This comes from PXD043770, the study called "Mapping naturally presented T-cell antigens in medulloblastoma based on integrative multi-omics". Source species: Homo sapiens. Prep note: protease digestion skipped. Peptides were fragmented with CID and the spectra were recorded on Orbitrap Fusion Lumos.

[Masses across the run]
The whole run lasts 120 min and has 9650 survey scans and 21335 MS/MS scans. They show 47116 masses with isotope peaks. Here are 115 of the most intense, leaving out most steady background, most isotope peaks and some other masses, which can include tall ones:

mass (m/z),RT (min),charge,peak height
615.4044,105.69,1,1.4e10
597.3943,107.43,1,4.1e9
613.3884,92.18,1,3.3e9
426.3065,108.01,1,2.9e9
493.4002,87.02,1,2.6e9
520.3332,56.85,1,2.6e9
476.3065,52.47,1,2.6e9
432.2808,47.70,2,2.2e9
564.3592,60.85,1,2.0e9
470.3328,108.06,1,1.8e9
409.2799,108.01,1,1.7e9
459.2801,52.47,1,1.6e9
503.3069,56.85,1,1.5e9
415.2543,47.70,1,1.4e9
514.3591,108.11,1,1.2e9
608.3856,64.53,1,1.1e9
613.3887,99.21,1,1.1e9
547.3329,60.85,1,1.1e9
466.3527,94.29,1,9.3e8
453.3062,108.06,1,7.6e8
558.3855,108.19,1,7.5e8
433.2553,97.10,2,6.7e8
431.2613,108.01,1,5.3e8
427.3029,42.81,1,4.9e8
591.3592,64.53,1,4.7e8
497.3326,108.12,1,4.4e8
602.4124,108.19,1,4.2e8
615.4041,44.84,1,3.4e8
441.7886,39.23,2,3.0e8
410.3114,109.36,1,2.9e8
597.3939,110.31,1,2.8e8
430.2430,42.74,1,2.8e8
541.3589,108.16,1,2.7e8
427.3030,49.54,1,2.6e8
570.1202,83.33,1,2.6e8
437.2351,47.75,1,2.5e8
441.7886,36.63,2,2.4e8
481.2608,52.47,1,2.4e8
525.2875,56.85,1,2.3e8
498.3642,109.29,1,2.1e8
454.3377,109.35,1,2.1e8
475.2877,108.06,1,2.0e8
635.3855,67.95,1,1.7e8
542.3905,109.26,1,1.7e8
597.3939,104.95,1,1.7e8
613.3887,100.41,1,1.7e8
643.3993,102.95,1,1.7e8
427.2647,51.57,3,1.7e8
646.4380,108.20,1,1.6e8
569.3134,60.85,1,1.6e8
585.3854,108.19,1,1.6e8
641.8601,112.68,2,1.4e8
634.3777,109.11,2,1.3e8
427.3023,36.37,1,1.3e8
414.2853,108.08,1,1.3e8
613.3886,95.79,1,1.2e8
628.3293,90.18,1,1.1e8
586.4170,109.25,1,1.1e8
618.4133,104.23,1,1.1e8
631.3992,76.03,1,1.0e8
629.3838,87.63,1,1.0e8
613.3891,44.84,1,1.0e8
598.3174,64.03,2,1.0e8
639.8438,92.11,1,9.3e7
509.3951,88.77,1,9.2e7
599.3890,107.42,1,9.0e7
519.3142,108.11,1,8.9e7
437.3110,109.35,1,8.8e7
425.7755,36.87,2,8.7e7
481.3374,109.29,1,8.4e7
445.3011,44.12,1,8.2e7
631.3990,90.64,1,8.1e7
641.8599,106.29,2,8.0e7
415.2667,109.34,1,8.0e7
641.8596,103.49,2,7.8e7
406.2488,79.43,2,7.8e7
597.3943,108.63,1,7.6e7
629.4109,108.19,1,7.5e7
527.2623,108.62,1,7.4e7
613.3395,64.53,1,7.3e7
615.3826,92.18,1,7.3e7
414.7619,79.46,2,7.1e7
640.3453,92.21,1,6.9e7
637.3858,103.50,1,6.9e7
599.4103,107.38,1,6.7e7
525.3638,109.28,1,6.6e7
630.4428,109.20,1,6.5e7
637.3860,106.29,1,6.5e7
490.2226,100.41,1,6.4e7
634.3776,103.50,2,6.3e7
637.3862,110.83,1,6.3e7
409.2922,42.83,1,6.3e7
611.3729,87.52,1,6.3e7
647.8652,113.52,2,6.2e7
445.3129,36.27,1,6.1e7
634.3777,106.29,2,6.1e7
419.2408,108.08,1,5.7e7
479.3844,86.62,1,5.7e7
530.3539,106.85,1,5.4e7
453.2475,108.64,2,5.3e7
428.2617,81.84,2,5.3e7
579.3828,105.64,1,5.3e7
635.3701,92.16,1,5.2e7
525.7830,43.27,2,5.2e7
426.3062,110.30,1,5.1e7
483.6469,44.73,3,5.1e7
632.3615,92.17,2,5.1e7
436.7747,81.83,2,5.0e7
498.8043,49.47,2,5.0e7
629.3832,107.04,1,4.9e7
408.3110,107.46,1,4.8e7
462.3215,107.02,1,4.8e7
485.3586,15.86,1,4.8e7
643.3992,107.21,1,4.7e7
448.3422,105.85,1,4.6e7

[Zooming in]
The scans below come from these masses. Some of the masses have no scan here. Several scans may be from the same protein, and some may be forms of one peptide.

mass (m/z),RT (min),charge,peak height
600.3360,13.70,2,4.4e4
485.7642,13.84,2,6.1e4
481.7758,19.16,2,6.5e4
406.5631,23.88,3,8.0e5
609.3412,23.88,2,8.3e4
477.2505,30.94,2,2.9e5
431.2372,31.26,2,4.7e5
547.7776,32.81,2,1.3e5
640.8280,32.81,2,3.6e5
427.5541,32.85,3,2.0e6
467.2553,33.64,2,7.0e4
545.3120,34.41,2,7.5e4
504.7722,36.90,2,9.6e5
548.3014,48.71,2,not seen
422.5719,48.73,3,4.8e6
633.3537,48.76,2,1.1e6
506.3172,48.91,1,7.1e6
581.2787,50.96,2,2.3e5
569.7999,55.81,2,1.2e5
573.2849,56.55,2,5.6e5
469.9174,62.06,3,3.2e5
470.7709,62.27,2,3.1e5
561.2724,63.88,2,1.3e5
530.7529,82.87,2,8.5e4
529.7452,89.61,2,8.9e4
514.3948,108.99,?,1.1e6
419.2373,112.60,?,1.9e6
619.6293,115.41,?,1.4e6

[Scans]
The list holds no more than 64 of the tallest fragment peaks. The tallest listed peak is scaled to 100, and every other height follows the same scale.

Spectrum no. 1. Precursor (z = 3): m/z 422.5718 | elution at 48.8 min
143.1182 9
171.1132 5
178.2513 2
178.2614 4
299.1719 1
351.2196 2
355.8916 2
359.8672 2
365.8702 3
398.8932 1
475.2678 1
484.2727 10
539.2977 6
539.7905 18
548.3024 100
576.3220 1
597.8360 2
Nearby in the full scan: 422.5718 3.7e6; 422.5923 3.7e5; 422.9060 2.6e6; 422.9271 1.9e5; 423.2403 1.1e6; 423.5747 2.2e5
First choice: AVQEFGLARFK (prob. 90%)
Labelled peaks:
143.1182	a2
171.1132	b2
299.1719	b3
365.8702	y9³⁺
398.8932	y10³⁺
475.2678	y8-H2O²⁺
484.2727	y8²⁺
539.2977	y9-H2O²⁺
539.7905	y9-NH3²⁺
548.3024	y9²⁺
597.8360	y10²⁺

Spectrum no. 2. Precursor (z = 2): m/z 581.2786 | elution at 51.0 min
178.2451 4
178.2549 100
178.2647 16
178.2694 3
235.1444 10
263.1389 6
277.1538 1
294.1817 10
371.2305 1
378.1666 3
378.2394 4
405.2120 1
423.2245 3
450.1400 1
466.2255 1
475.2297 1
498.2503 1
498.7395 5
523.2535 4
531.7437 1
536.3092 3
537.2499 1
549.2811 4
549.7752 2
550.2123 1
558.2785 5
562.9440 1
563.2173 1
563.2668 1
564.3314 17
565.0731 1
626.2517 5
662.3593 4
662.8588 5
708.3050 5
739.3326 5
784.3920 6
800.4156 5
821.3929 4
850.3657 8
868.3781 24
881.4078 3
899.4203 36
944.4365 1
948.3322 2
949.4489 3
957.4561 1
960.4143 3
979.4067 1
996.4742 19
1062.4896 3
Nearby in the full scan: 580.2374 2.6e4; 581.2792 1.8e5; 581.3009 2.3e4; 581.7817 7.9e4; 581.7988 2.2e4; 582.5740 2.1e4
First choice: VYDTM[+15.9949]IEKF (prob. 99%)
Labelled peaks:
235.1444	a2
263.1389	b2
277.1538	y2-NH3
294.1817	y2
371.2305	internal IEK
378.1666	b3
405.2120	y3-H2O
423.2245	y3
498.7395	b8²⁺
531.7437	y8²⁺
536.3092	y4
549.2811	precursor-CH4SO²⁺
626.2517	b5
739.3326	b6
784.3920	y6
850.3657	b7-H2O
868.3781	b7
881.4078	y7-H2O
899.4203	y7
996.4742	b8
1062.4896	y8

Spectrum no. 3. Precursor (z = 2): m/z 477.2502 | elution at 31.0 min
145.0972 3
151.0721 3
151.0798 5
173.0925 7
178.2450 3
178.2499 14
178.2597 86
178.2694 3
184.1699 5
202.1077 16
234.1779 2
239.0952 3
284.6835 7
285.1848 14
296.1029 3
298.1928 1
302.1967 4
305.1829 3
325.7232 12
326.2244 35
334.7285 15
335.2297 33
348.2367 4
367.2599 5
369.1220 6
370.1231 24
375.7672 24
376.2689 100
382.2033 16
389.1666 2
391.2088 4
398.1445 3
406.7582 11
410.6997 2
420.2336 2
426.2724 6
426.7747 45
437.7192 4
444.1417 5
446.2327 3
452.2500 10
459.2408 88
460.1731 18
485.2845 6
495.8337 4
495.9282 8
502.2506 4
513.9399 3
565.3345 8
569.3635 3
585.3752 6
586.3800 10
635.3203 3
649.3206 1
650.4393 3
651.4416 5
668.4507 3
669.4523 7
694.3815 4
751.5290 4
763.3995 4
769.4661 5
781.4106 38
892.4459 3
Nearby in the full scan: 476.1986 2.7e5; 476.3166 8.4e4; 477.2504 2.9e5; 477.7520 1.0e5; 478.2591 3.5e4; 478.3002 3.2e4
First choice: ATSEIFASK (prob. 90%)
Labelled peaks:
145.0972	a2
173.0925	b2
305.1829	y3
382.2033	y7-H2O²⁺
389.1666	b4
391.2088	y7²⁺
452.2500	y4
502.2506	b5
565.3345	y5
649.3206	b6
694.3815	y6
763.3995	y7-H2O
781.4106	y7

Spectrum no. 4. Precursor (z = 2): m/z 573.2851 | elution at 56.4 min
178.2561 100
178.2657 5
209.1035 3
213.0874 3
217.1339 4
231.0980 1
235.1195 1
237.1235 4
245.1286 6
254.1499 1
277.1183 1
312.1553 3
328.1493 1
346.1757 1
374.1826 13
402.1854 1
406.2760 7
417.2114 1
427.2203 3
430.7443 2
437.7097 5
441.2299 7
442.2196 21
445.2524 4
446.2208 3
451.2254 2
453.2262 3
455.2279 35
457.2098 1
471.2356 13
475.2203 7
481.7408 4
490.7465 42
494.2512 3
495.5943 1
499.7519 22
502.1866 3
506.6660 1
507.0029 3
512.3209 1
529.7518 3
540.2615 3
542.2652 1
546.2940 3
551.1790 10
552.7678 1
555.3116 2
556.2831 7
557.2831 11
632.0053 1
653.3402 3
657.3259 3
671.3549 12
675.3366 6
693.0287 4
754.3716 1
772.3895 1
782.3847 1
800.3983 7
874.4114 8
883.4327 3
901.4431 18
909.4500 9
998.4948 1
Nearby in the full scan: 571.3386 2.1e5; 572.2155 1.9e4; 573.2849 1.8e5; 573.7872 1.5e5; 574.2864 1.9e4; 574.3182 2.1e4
First choice: FPTEVTPHAF (prob. 99%)
Labelled peaks:
209.1035	internal HA
213.0874	internal TE-H2O
217.1339	a2
231.0980	internal TE
235.1195	internal PH
237.1235	y2
245.1286	b2
328.1493	internal PTE
346.1757	b3
374.1826	y3
427.2203	internal PTEV
442.2196	y8-H2O²⁺
446.2208	b8-H2O²⁺
451.2254	y8²⁺
453.2262	y4-H2O
455.2279	b8²⁺
457.2098	b4-H2O
471.2356	y4
475.2203	b4
481.7408	b9-H2O²⁺
490.7465	b9²⁺
499.7519	y9²⁺
556.2831	b5-H2O
653.3402	y6-H2O
657.3259	b6-H2O
671.3549	y6
675.3366	b6
754.3716	b7-H2O
772.3895	b7
782.3847	y7-H2O
800.3983	y7
883.4327	y8-H2O
901.4431	y8
909.4500	b8
998.4948	y9

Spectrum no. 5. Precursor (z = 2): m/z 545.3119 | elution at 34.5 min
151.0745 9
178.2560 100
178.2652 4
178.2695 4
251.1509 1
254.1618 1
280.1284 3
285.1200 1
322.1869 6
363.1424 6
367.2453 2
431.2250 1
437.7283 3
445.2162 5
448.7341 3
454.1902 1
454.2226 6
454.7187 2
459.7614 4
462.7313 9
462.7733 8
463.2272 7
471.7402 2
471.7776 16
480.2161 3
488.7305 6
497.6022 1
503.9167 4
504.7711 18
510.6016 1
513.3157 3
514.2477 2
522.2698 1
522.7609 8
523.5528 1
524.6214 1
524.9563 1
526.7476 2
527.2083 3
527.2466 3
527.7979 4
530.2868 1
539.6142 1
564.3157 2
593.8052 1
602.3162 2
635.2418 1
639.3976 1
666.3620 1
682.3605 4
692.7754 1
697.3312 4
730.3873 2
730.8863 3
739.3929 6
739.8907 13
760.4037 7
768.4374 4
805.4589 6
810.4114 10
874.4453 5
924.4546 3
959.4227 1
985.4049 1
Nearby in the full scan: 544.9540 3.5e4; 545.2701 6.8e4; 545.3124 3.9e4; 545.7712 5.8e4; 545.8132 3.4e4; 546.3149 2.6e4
First choice: QRAAVIERF (prob. 80%); or ALRANIERF (prob. 10%)
Labelled peaks (first sequence):
322.1869	y2
462.7733	b8²⁺
564.3157	y4
639.3976	b6
768.4374	b7
805.4589	y7

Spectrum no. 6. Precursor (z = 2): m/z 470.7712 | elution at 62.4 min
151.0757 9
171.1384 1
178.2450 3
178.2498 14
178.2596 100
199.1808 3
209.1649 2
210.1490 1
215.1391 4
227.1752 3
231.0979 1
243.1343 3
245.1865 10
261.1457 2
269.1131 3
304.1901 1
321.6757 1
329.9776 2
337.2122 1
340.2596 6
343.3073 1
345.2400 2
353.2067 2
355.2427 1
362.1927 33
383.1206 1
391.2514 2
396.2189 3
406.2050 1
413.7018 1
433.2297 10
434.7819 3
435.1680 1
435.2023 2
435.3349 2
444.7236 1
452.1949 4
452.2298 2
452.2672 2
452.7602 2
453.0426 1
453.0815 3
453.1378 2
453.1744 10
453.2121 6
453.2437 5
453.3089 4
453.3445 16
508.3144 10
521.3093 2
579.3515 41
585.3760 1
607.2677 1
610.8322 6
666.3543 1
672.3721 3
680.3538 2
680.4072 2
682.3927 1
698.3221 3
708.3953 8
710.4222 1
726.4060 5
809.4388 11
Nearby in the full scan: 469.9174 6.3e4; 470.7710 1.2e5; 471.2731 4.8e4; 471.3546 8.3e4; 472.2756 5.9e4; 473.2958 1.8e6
First choice: LTPPVATEL (prob. 99%)
Labelled peaks:
215.1391	b2
243.1343	y2-H2O
261.1457	y2
362.1927	y3
433.2297	y4
508.3144	b5
579.3515	b6
680.4072	b7
708.3953	y7-H2O
726.4060	y7
809.4388	b8

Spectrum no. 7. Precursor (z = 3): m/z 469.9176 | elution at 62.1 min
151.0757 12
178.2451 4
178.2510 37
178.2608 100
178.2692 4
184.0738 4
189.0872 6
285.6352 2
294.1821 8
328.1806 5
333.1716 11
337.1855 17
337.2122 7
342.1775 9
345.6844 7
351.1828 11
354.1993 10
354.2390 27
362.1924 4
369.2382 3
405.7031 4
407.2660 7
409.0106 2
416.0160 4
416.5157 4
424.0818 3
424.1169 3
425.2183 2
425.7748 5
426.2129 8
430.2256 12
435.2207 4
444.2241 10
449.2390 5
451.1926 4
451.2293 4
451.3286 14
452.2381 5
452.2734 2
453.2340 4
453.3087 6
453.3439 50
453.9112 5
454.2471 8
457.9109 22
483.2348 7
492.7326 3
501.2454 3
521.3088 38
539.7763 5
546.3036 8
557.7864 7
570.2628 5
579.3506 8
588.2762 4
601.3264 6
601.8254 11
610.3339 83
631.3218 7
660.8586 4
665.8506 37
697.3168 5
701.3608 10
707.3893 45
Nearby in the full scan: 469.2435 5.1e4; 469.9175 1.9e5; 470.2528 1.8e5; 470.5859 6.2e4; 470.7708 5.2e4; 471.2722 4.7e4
First choice: STQRDLWNIFK (prob. 99%)
Labelled peaks:
189.0872	b2
285.6352	b5-H2O²⁺
294.1821	y2
342.1775	b6-H2O²⁺
345.6844	y5-NH3²⁺
351.1828	b6²⁺
354.1993	y5²⁺
407.2660	y3
435.2207	b7-H2O²⁺
444.2241	b7²⁺
492.7326	b8-NH3²⁺
501.2454	b8²⁺
521.3088	y4
546.3036	y8²⁺
557.7864	b9²⁺
570.2628	b5-H2O
588.2762	b5
601.3264	y9-H2O²⁺
601.8254	y9-NH3²⁺
610.3339	y9²⁺
631.3218	b10²⁺
660.8586	y10²⁺
701.3608	b6
707.3893	y5

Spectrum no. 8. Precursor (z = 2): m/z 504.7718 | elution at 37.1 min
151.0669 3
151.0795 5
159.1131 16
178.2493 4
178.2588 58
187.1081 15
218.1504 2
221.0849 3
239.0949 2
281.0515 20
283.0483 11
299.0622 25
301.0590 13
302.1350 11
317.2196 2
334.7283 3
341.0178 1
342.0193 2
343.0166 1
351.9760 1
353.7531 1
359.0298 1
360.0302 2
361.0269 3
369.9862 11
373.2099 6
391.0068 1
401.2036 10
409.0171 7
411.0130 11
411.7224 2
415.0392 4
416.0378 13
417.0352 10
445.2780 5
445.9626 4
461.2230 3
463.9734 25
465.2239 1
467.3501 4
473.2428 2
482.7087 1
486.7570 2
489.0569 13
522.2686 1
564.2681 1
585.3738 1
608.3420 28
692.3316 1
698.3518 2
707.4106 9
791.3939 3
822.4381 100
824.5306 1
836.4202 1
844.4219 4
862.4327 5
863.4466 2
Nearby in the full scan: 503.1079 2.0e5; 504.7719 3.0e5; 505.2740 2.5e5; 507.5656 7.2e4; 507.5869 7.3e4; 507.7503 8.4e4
First choice: SVDVYQVAK (prob. 99%)
Labelled peaks:
159.1131	a2
187.1081	b2
218.1504	y2
302.1350	b3
317.2196	y3
373.2099	a4
401.2036	b4
411.7224	y7²⁺
445.2780	y4
564.2681	b5
608.3420	y5
692.3316	b6
707.4106	y6
791.3939	b7
822.4381	y7
844.4219	b8-H2O
862.4327	b8

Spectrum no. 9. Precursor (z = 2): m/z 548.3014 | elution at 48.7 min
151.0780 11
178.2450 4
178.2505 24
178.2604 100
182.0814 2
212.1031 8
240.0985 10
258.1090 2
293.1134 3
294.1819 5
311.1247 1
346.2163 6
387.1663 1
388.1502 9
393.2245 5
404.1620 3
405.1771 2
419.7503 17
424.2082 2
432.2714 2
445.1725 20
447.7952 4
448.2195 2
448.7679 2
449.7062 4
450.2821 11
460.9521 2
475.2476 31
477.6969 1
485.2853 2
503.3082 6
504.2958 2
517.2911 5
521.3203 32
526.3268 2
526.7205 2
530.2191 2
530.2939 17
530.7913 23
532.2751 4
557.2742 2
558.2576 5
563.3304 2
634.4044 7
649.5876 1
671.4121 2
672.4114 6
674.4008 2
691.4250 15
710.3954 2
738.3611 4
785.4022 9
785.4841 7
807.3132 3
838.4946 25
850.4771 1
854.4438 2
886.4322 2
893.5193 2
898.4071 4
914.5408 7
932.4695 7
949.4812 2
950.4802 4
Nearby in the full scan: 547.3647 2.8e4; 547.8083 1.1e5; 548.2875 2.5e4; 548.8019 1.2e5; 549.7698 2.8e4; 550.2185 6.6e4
First choice: QEFGLARFK (prob. 99%)
Labelled peaks:
240.0985	b2-H2O
258.1090	b2
294.1819	y2
346.2163	y6²⁺
387.1663	b3-H2O
388.1502	b3-NH3
405.1771	b3
419.7503	y7²⁺
432.2714	y3-H2O
445.1725	b4-NH3
450.2821	y3
475.2476	b8²⁺
503.3082	y4-H2O
504.2958	y4-NH3
521.3203	y4
557.2742	b5-H2O
558.2576	b5-NH3
634.4044	y5
674.4008	y6-NH3
691.4250	y6
785.4022	b7-NH3
838.4946	y7
932.4695	b8-NH3
949.4812	b8

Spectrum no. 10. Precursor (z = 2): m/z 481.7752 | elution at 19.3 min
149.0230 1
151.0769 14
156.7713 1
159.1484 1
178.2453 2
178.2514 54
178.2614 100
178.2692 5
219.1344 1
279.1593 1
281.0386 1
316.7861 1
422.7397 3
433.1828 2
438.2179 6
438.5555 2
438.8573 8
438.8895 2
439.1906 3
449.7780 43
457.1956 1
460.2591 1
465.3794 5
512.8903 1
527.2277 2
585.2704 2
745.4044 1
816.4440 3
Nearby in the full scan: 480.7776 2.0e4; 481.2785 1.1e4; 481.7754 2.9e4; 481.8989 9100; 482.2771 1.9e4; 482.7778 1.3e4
First choice: not identified

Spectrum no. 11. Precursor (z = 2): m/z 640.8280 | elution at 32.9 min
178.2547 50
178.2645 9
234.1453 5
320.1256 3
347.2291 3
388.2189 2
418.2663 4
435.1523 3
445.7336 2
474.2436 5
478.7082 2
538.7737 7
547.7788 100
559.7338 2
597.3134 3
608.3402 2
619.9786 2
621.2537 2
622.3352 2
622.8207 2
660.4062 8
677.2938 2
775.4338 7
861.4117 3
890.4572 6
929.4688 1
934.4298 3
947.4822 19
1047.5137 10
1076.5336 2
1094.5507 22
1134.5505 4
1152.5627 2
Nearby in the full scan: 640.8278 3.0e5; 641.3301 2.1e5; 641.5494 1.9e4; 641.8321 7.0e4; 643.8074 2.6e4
First choice: SVFGDDNKALSK (prob. 99%)
Labelled peaks:
234.1453	y2
320.1256	internal FGD
347.2291	y3
388.2189	y7²⁺
418.2663	y4
435.1523	internal FGDD
445.7336	y8²⁺
474.2436	y9²⁺
538.7737	y10-H2O²⁺
547.7788	y10²⁺
597.3134	y11²⁺
621.2537	b6
660.4062	y6
775.4338	y7
890.4572	y8
929.4688	y9-H2O
934.4298	b9
947.4822	y9
1047.5137	b10
1076.5336	y10-H2O
1094.5507	y10
1134.5505	b11

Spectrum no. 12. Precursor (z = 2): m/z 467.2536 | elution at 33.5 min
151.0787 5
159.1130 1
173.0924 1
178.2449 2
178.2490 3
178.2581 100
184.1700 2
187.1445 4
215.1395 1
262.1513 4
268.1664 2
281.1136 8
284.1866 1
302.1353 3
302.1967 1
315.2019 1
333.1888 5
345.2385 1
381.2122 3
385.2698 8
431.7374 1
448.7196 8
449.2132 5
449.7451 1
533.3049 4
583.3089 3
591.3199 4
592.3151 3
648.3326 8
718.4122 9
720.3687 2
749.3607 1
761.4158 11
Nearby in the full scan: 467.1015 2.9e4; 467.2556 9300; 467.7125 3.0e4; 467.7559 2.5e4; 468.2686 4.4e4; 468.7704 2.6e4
First choice: ATIDSLASR (prob. 99%)
Labelled peaks:
173.0924	b2
262.1513	y2
268.1664	b3-H2O
333.1888	y3
381.2122	y7²⁺
431.7374	y8²⁺
533.3049	y5
583.3089	b6-H2O
648.3326	y6
761.4158	y7

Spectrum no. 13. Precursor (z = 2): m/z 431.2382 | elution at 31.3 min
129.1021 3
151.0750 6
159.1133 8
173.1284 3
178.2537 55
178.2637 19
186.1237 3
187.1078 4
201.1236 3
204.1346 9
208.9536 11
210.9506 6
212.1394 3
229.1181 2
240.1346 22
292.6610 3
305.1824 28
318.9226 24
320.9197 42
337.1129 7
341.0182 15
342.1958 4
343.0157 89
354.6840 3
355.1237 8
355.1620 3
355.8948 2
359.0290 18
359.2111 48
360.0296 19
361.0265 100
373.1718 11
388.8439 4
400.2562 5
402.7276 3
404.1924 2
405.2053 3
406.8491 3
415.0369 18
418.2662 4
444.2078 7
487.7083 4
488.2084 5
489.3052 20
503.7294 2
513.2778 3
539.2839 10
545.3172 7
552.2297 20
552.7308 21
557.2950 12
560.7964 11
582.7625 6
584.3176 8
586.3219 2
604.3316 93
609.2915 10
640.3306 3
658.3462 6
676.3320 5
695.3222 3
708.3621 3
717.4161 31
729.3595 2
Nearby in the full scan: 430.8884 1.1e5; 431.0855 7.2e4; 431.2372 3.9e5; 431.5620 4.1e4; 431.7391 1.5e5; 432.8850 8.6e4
First choice: GSIDAITGK (prob. 99%)
Labelled peaks:
129.1021	y1-H2O
186.1237	y2-H2O
187.1078	y2-NH3
201.1236	y4-NH3²⁺
204.1346	y2
240.1346	b3-H2O
305.1824	y3
355.1620	b4-H2O
359.2111	y7²⁺
373.1718	b4
400.2562	y4-H2O
402.7276	y8²⁺
418.2662	y4
444.2078	b5
489.3052	y5
539.2839	b6-H2O
557.2950	b6
586.3219	y6-H2O
604.3316	y6
640.3306	b7-H2O
658.3462	b7
717.4161	y7

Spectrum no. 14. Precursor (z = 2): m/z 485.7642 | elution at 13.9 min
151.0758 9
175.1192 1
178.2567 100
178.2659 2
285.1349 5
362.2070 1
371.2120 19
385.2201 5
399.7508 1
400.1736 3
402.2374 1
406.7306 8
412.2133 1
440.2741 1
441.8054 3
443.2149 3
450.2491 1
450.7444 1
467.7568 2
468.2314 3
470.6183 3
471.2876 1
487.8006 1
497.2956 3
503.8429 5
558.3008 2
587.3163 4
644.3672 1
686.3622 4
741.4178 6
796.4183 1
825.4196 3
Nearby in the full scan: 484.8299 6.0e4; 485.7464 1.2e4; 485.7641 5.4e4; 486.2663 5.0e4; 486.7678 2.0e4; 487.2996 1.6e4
First choice: ASAPFGHKR (prob. 99%)
Labelled peaks:
175.1192	y1
371.2120	y6²⁺
406.7306	y7²⁺
440.2741	y3
450.2491	y8²⁺
497.2956	y4
644.3672	y5
741.4178	y6
796.4183	b8

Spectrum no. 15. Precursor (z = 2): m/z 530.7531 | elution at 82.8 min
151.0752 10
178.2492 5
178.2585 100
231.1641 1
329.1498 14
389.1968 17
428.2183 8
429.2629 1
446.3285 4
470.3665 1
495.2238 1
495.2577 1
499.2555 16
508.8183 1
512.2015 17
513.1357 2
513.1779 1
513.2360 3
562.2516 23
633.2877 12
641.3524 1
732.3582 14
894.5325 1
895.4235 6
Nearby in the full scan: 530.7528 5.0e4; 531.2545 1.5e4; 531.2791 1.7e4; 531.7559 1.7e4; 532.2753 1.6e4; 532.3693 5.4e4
First choice: AFEDVAVYF (prob. 99%)
Labelled peaks:
329.1498	y2
428.2183	y3
499.2555	y4
562.2516	b5
633.2877	b6
732.3582	b7
895.4235	b8

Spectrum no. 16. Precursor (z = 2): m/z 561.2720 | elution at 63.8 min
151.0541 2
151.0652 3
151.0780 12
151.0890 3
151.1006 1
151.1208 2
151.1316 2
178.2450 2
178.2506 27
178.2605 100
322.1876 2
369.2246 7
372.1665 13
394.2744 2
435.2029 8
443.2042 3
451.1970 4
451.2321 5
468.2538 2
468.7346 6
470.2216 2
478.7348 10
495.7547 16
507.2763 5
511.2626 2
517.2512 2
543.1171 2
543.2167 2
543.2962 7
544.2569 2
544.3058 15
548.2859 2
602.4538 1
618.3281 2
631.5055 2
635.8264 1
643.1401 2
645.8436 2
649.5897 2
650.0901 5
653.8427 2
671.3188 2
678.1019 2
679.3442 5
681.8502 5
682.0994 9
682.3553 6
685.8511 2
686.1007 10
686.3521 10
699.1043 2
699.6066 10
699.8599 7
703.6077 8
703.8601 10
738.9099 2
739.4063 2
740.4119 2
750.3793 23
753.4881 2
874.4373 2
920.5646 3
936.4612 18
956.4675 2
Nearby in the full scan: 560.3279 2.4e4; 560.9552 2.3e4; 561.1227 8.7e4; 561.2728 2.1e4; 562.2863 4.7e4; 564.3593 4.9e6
First choice: NAWADIERF (prob. 99%)
Labelled peaks:
322.1876	y2
372.1665	b3
443.2042	b4
451.2321	y3
468.7346	y7²⁺
470.2216	b8-NH3²⁺
478.7348	b8²⁺
671.3188	b6
679.3442	y5
750.3793	y6
936.4612	y7
956.4675	b8

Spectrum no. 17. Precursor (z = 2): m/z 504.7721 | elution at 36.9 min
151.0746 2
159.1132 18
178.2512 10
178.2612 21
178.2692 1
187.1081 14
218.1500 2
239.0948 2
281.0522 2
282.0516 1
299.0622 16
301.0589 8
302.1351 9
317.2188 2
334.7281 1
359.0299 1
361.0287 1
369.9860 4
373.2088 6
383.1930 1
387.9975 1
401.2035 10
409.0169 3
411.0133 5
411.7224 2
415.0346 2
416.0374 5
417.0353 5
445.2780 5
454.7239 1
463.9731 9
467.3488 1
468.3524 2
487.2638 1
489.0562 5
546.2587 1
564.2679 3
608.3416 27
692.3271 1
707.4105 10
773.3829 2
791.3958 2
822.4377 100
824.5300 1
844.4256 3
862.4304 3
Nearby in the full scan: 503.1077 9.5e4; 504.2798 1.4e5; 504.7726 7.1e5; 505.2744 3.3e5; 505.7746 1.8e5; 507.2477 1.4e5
Same precursor as scan 8 and at about the same time. Recurring here: that scan's b8, y2, y3, y4, y5, y6, y7 and y7²⁺.
First choice: SVDVYQVAK (prob. 99%)
Labelled peaks:
159.1132	a2
187.1081	b2
218.1500	y2
302.1351	b3
317.2188	y3
373.2088	a4
383.1930	b4-H2O
401.2035	b4
411.7224	y7²⁺
445.2780	y4
546.2587	b5-H2O
564.2679	b5
608.3416	y5
692.3271	b6
707.4105	y6
773.3829	b7-H2O
791.3958	b7
822.4377	y7
844.4256	b8-H2O
862.4304	b8

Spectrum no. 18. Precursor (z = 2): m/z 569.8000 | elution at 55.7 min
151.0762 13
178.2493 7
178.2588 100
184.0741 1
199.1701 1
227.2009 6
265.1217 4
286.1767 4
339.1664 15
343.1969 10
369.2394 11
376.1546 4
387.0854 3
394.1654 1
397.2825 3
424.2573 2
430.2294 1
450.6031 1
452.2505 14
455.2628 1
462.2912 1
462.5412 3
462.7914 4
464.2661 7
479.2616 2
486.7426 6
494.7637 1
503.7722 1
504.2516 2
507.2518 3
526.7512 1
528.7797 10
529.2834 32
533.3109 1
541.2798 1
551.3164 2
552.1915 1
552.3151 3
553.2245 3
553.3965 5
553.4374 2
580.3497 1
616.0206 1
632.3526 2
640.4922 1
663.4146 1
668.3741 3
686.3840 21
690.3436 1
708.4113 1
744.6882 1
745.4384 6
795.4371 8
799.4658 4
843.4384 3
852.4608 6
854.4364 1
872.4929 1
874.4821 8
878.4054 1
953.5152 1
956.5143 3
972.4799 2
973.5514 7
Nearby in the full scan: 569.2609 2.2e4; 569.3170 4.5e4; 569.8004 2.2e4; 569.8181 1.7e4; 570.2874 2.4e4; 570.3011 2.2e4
First choice: QRTFVLEVM[+15.9949] (prob. 90%)
Labelled peaks:
265.1217	y2
376.1546	y3-H2O
394.1654	y3
507.2518	y4
632.3526	b5
745.4384	b6
854.4364	y7
874.4821	b7
973.5514	b8

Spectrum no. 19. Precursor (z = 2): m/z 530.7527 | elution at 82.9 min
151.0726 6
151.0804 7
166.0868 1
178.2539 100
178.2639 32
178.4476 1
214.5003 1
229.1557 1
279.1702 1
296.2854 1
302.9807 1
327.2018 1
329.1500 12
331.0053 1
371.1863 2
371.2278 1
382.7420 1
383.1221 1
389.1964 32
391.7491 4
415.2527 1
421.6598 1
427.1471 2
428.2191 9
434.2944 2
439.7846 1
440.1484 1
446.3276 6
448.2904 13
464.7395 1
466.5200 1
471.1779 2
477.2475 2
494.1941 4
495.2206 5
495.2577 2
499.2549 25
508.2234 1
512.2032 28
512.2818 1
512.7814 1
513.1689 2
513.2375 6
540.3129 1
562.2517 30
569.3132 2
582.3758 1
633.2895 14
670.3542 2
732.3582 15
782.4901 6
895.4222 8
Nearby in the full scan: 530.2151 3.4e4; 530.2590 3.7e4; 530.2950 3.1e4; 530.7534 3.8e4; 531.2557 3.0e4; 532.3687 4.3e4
The same precursor as scan 15 and at about the same time. Recurring here: that scan's b5, b6, b7, b8, y2, y3 and y4.
First choice: AFEDVAVYF (prob. 99%)
Labelled peaks:
166.0868	y1
329.1500	y2
428.2191	y3
499.2549	y4
562.2517	b5
633.2895	b6
732.3582	b7
895.4222	b8

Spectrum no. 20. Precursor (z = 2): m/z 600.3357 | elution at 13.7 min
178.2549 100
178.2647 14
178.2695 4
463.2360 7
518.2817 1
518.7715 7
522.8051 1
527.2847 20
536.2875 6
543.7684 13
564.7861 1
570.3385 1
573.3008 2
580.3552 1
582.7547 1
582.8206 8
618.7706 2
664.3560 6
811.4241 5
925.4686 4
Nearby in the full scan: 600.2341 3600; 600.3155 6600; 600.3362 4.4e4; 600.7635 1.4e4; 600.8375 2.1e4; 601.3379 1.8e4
First choice: RIQEHFNKK (prob. 99%)
Labelled peaks:
463.2360	b7²⁺
518.2817	b8-H2O²⁺
518.7715	b8-NH3²⁺
664.3560	b5
811.4241	b6
925.4686	b7

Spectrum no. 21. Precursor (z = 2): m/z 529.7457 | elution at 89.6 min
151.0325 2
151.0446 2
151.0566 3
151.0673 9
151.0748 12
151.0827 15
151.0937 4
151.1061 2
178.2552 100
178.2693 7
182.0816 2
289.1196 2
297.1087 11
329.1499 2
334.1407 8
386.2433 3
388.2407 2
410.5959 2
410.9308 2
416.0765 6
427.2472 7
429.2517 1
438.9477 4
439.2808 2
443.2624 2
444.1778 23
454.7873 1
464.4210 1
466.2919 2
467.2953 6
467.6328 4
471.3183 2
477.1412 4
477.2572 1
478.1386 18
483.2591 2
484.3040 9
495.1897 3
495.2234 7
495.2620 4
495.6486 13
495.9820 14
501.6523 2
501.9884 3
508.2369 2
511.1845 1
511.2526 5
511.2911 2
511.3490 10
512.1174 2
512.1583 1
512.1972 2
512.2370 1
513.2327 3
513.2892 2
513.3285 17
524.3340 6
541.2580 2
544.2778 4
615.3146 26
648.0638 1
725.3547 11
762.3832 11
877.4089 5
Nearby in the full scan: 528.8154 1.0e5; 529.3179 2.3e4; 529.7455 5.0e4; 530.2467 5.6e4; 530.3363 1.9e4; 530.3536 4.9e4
First choice: DAFPLAFDY (prob. 99%)
Labelled peaks:
182.0816	y1
297.1087	y2
334.1407	b3
429.2517	internal AFPL
444.1778	y3
544.2778	b5
615.3146	b6
725.3547	y6
762.3832	b7
877.4089	b8

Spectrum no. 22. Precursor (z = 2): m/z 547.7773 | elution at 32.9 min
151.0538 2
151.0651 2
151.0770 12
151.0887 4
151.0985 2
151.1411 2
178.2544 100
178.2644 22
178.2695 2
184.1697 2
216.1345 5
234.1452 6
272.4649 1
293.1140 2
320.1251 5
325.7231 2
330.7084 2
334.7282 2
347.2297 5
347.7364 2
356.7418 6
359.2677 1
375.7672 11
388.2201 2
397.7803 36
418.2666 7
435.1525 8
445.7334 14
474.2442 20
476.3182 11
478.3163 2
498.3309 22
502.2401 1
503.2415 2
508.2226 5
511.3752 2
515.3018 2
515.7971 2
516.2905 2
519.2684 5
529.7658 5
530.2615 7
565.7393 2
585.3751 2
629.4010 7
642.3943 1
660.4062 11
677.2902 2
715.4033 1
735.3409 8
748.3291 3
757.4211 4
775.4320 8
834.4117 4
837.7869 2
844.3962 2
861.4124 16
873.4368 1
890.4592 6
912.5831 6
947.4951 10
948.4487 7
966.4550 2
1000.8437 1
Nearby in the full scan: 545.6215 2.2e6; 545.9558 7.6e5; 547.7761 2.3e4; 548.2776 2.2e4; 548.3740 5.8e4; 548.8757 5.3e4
Relative to scan 11, the neutral mass is about 186.10 Da lighter. Shared peaks include scan 11's y3, y4, y6, y7, y7²⁺, y8, y8²⁺ and y9²⁺. Moved by the same mass: scan 11's b6 to 435.1525 (b4 here), b9 to 748.3291 (b7 here), b10 to 861.4124 (b8 here), b11 to 948.4487 (b9 here).
First choice: FGDDNKALSK (prob. 99%)
Labelled peaks:
216.1345	y2-H2O
234.1452	y2
320.1251	b3
330.7084	y6²⁺
347.2297	y3
388.2201	y7²⁺
418.2666	y4
435.1525	b4
445.7334	y8²⁺
474.2442	y9²⁺
642.3943	y6-H2O
660.4062	y6
677.2902	b6
748.3291	b7
757.4211	y7-H2O
775.4320	y7
861.4124	b8
873.4368	y8-NH3
890.4592	y8
948.4487	b9

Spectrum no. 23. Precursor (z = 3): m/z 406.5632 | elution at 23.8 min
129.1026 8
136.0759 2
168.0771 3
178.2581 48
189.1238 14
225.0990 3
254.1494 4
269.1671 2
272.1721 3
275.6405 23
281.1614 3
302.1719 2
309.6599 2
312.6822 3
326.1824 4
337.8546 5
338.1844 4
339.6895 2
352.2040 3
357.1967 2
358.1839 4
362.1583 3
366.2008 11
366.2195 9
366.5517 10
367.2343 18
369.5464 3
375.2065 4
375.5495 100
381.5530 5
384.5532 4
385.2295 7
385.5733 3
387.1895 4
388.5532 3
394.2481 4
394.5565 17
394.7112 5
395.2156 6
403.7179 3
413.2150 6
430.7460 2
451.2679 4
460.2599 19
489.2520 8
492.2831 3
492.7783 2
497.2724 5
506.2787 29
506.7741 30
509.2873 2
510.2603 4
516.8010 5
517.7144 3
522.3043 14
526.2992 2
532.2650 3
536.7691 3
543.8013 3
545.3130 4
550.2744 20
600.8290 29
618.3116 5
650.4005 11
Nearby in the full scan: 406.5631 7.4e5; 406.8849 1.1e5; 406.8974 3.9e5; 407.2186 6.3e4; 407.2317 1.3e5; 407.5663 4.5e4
First choice: QGIIGAKHSHLG (prob. 99%)
Labelled peaks:
168.0771	b2-H2O
189.1238	y2
275.6405	y5²⁺
281.1614	b3-H2O
326.1824	y3
338.1844	internal SHL
339.6895	y6²⁺
362.1583	internal HSH
366.2008	y7-H2O²⁺
375.2065	y7²⁺
394.2481	b4-H2O
394.7112	y8-H2O²⁺
403.7179	y8²⁺
413.2150	y4
451.2679	b5-H2O
460.2599	y9²⁺
506.2787	b10-H2O²⁺
506.7741	b10-NH3²⁺
516.8010	y10²⁺
522.3043	b6-H2O
532.2650	y5-H2O
545.3130	y11²⁺
550.2744	y5
650.4005	b7-H2O

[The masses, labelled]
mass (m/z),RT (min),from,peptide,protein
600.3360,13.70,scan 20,RIQEHFNKK,DDX19A (or a close relative)
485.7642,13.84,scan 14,ASAPFGHKR,MED17
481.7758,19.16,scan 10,unassigned,-
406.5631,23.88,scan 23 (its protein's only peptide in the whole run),QGIIGAKHSHLG,STOM (rests on one peptide)
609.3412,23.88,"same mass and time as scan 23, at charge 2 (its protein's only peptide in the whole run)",QGIIGAKHSHLG,STOM (rests on one peptide)
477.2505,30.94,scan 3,ATSEIFASK,MYCBP2
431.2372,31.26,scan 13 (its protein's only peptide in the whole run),GSIDAITGK,PLXND1 (rests on one peptide)
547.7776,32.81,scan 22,FGDDNKALSK,PTPRZ1
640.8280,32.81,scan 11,SVFGDDNKALSK,PTPRZ1
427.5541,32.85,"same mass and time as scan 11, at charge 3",SVFGDDNKALSK,PTPRZ1
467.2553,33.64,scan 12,ATIDSLASR,MED17
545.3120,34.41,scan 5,QRAAVIERF (uncertain),"DDX19A (or a close relative), if the peptide is right"
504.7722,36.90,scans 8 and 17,SVDVYQVAK,PTPRZ1
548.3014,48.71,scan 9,QEFGLARFK,PRELID1
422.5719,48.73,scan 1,AVQEFGLARFK,PRELID1
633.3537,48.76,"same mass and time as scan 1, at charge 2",AVQEFGLARFK,PRELID1
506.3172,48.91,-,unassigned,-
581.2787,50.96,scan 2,VYDTM[+15.9949]IEKF,PTPRZ1
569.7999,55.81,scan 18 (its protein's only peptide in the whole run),QRTFVLEVM[+15.9949],PFKL (or a close relative) (rests on one peptide)
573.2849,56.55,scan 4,FPTEVTPHAF,PTPRZ1
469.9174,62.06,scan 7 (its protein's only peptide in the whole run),STQRDLWNIFK,SELL (rests on one peptide)
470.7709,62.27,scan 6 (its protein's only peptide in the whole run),LTPPVATEL,CCAR2 (rests on one peptide)
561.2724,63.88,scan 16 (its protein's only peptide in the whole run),NAWADIERF,SNX4 (rests on one peptide)
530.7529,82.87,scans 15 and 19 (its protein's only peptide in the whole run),AFEDVAVYF,ZNF324 (or a close relative) (rests on one peptide)
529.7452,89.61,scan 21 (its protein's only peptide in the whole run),DAFPLAFDY,REXO1 (rests on one peptide)
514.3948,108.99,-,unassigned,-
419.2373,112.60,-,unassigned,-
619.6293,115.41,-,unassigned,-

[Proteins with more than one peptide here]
- Scans 1 and 9: 2 peptides of PRELI domain-containing protein 1, mitochondrial (PRELID1, Q9Y255). These scans cover residues 142-152 of its 219 residues.
- Scans 2, 4, 8, 11, 17 and 22: 5 peptides of Receptor-type tyrosine-protein phosphatase zeta (PTPRZ1, P23471). These scans cover residues 338-346, 719-728, 1032-1043 and 2248-2256 of its 2315 residues.
- Scans 12 and 14: 2 peptides of Mediator of RNA polymerase II transcription subunit 17 (MED17, Q9NVC6). These scans cover residues 396-404 and 446-454 of its 651 residues.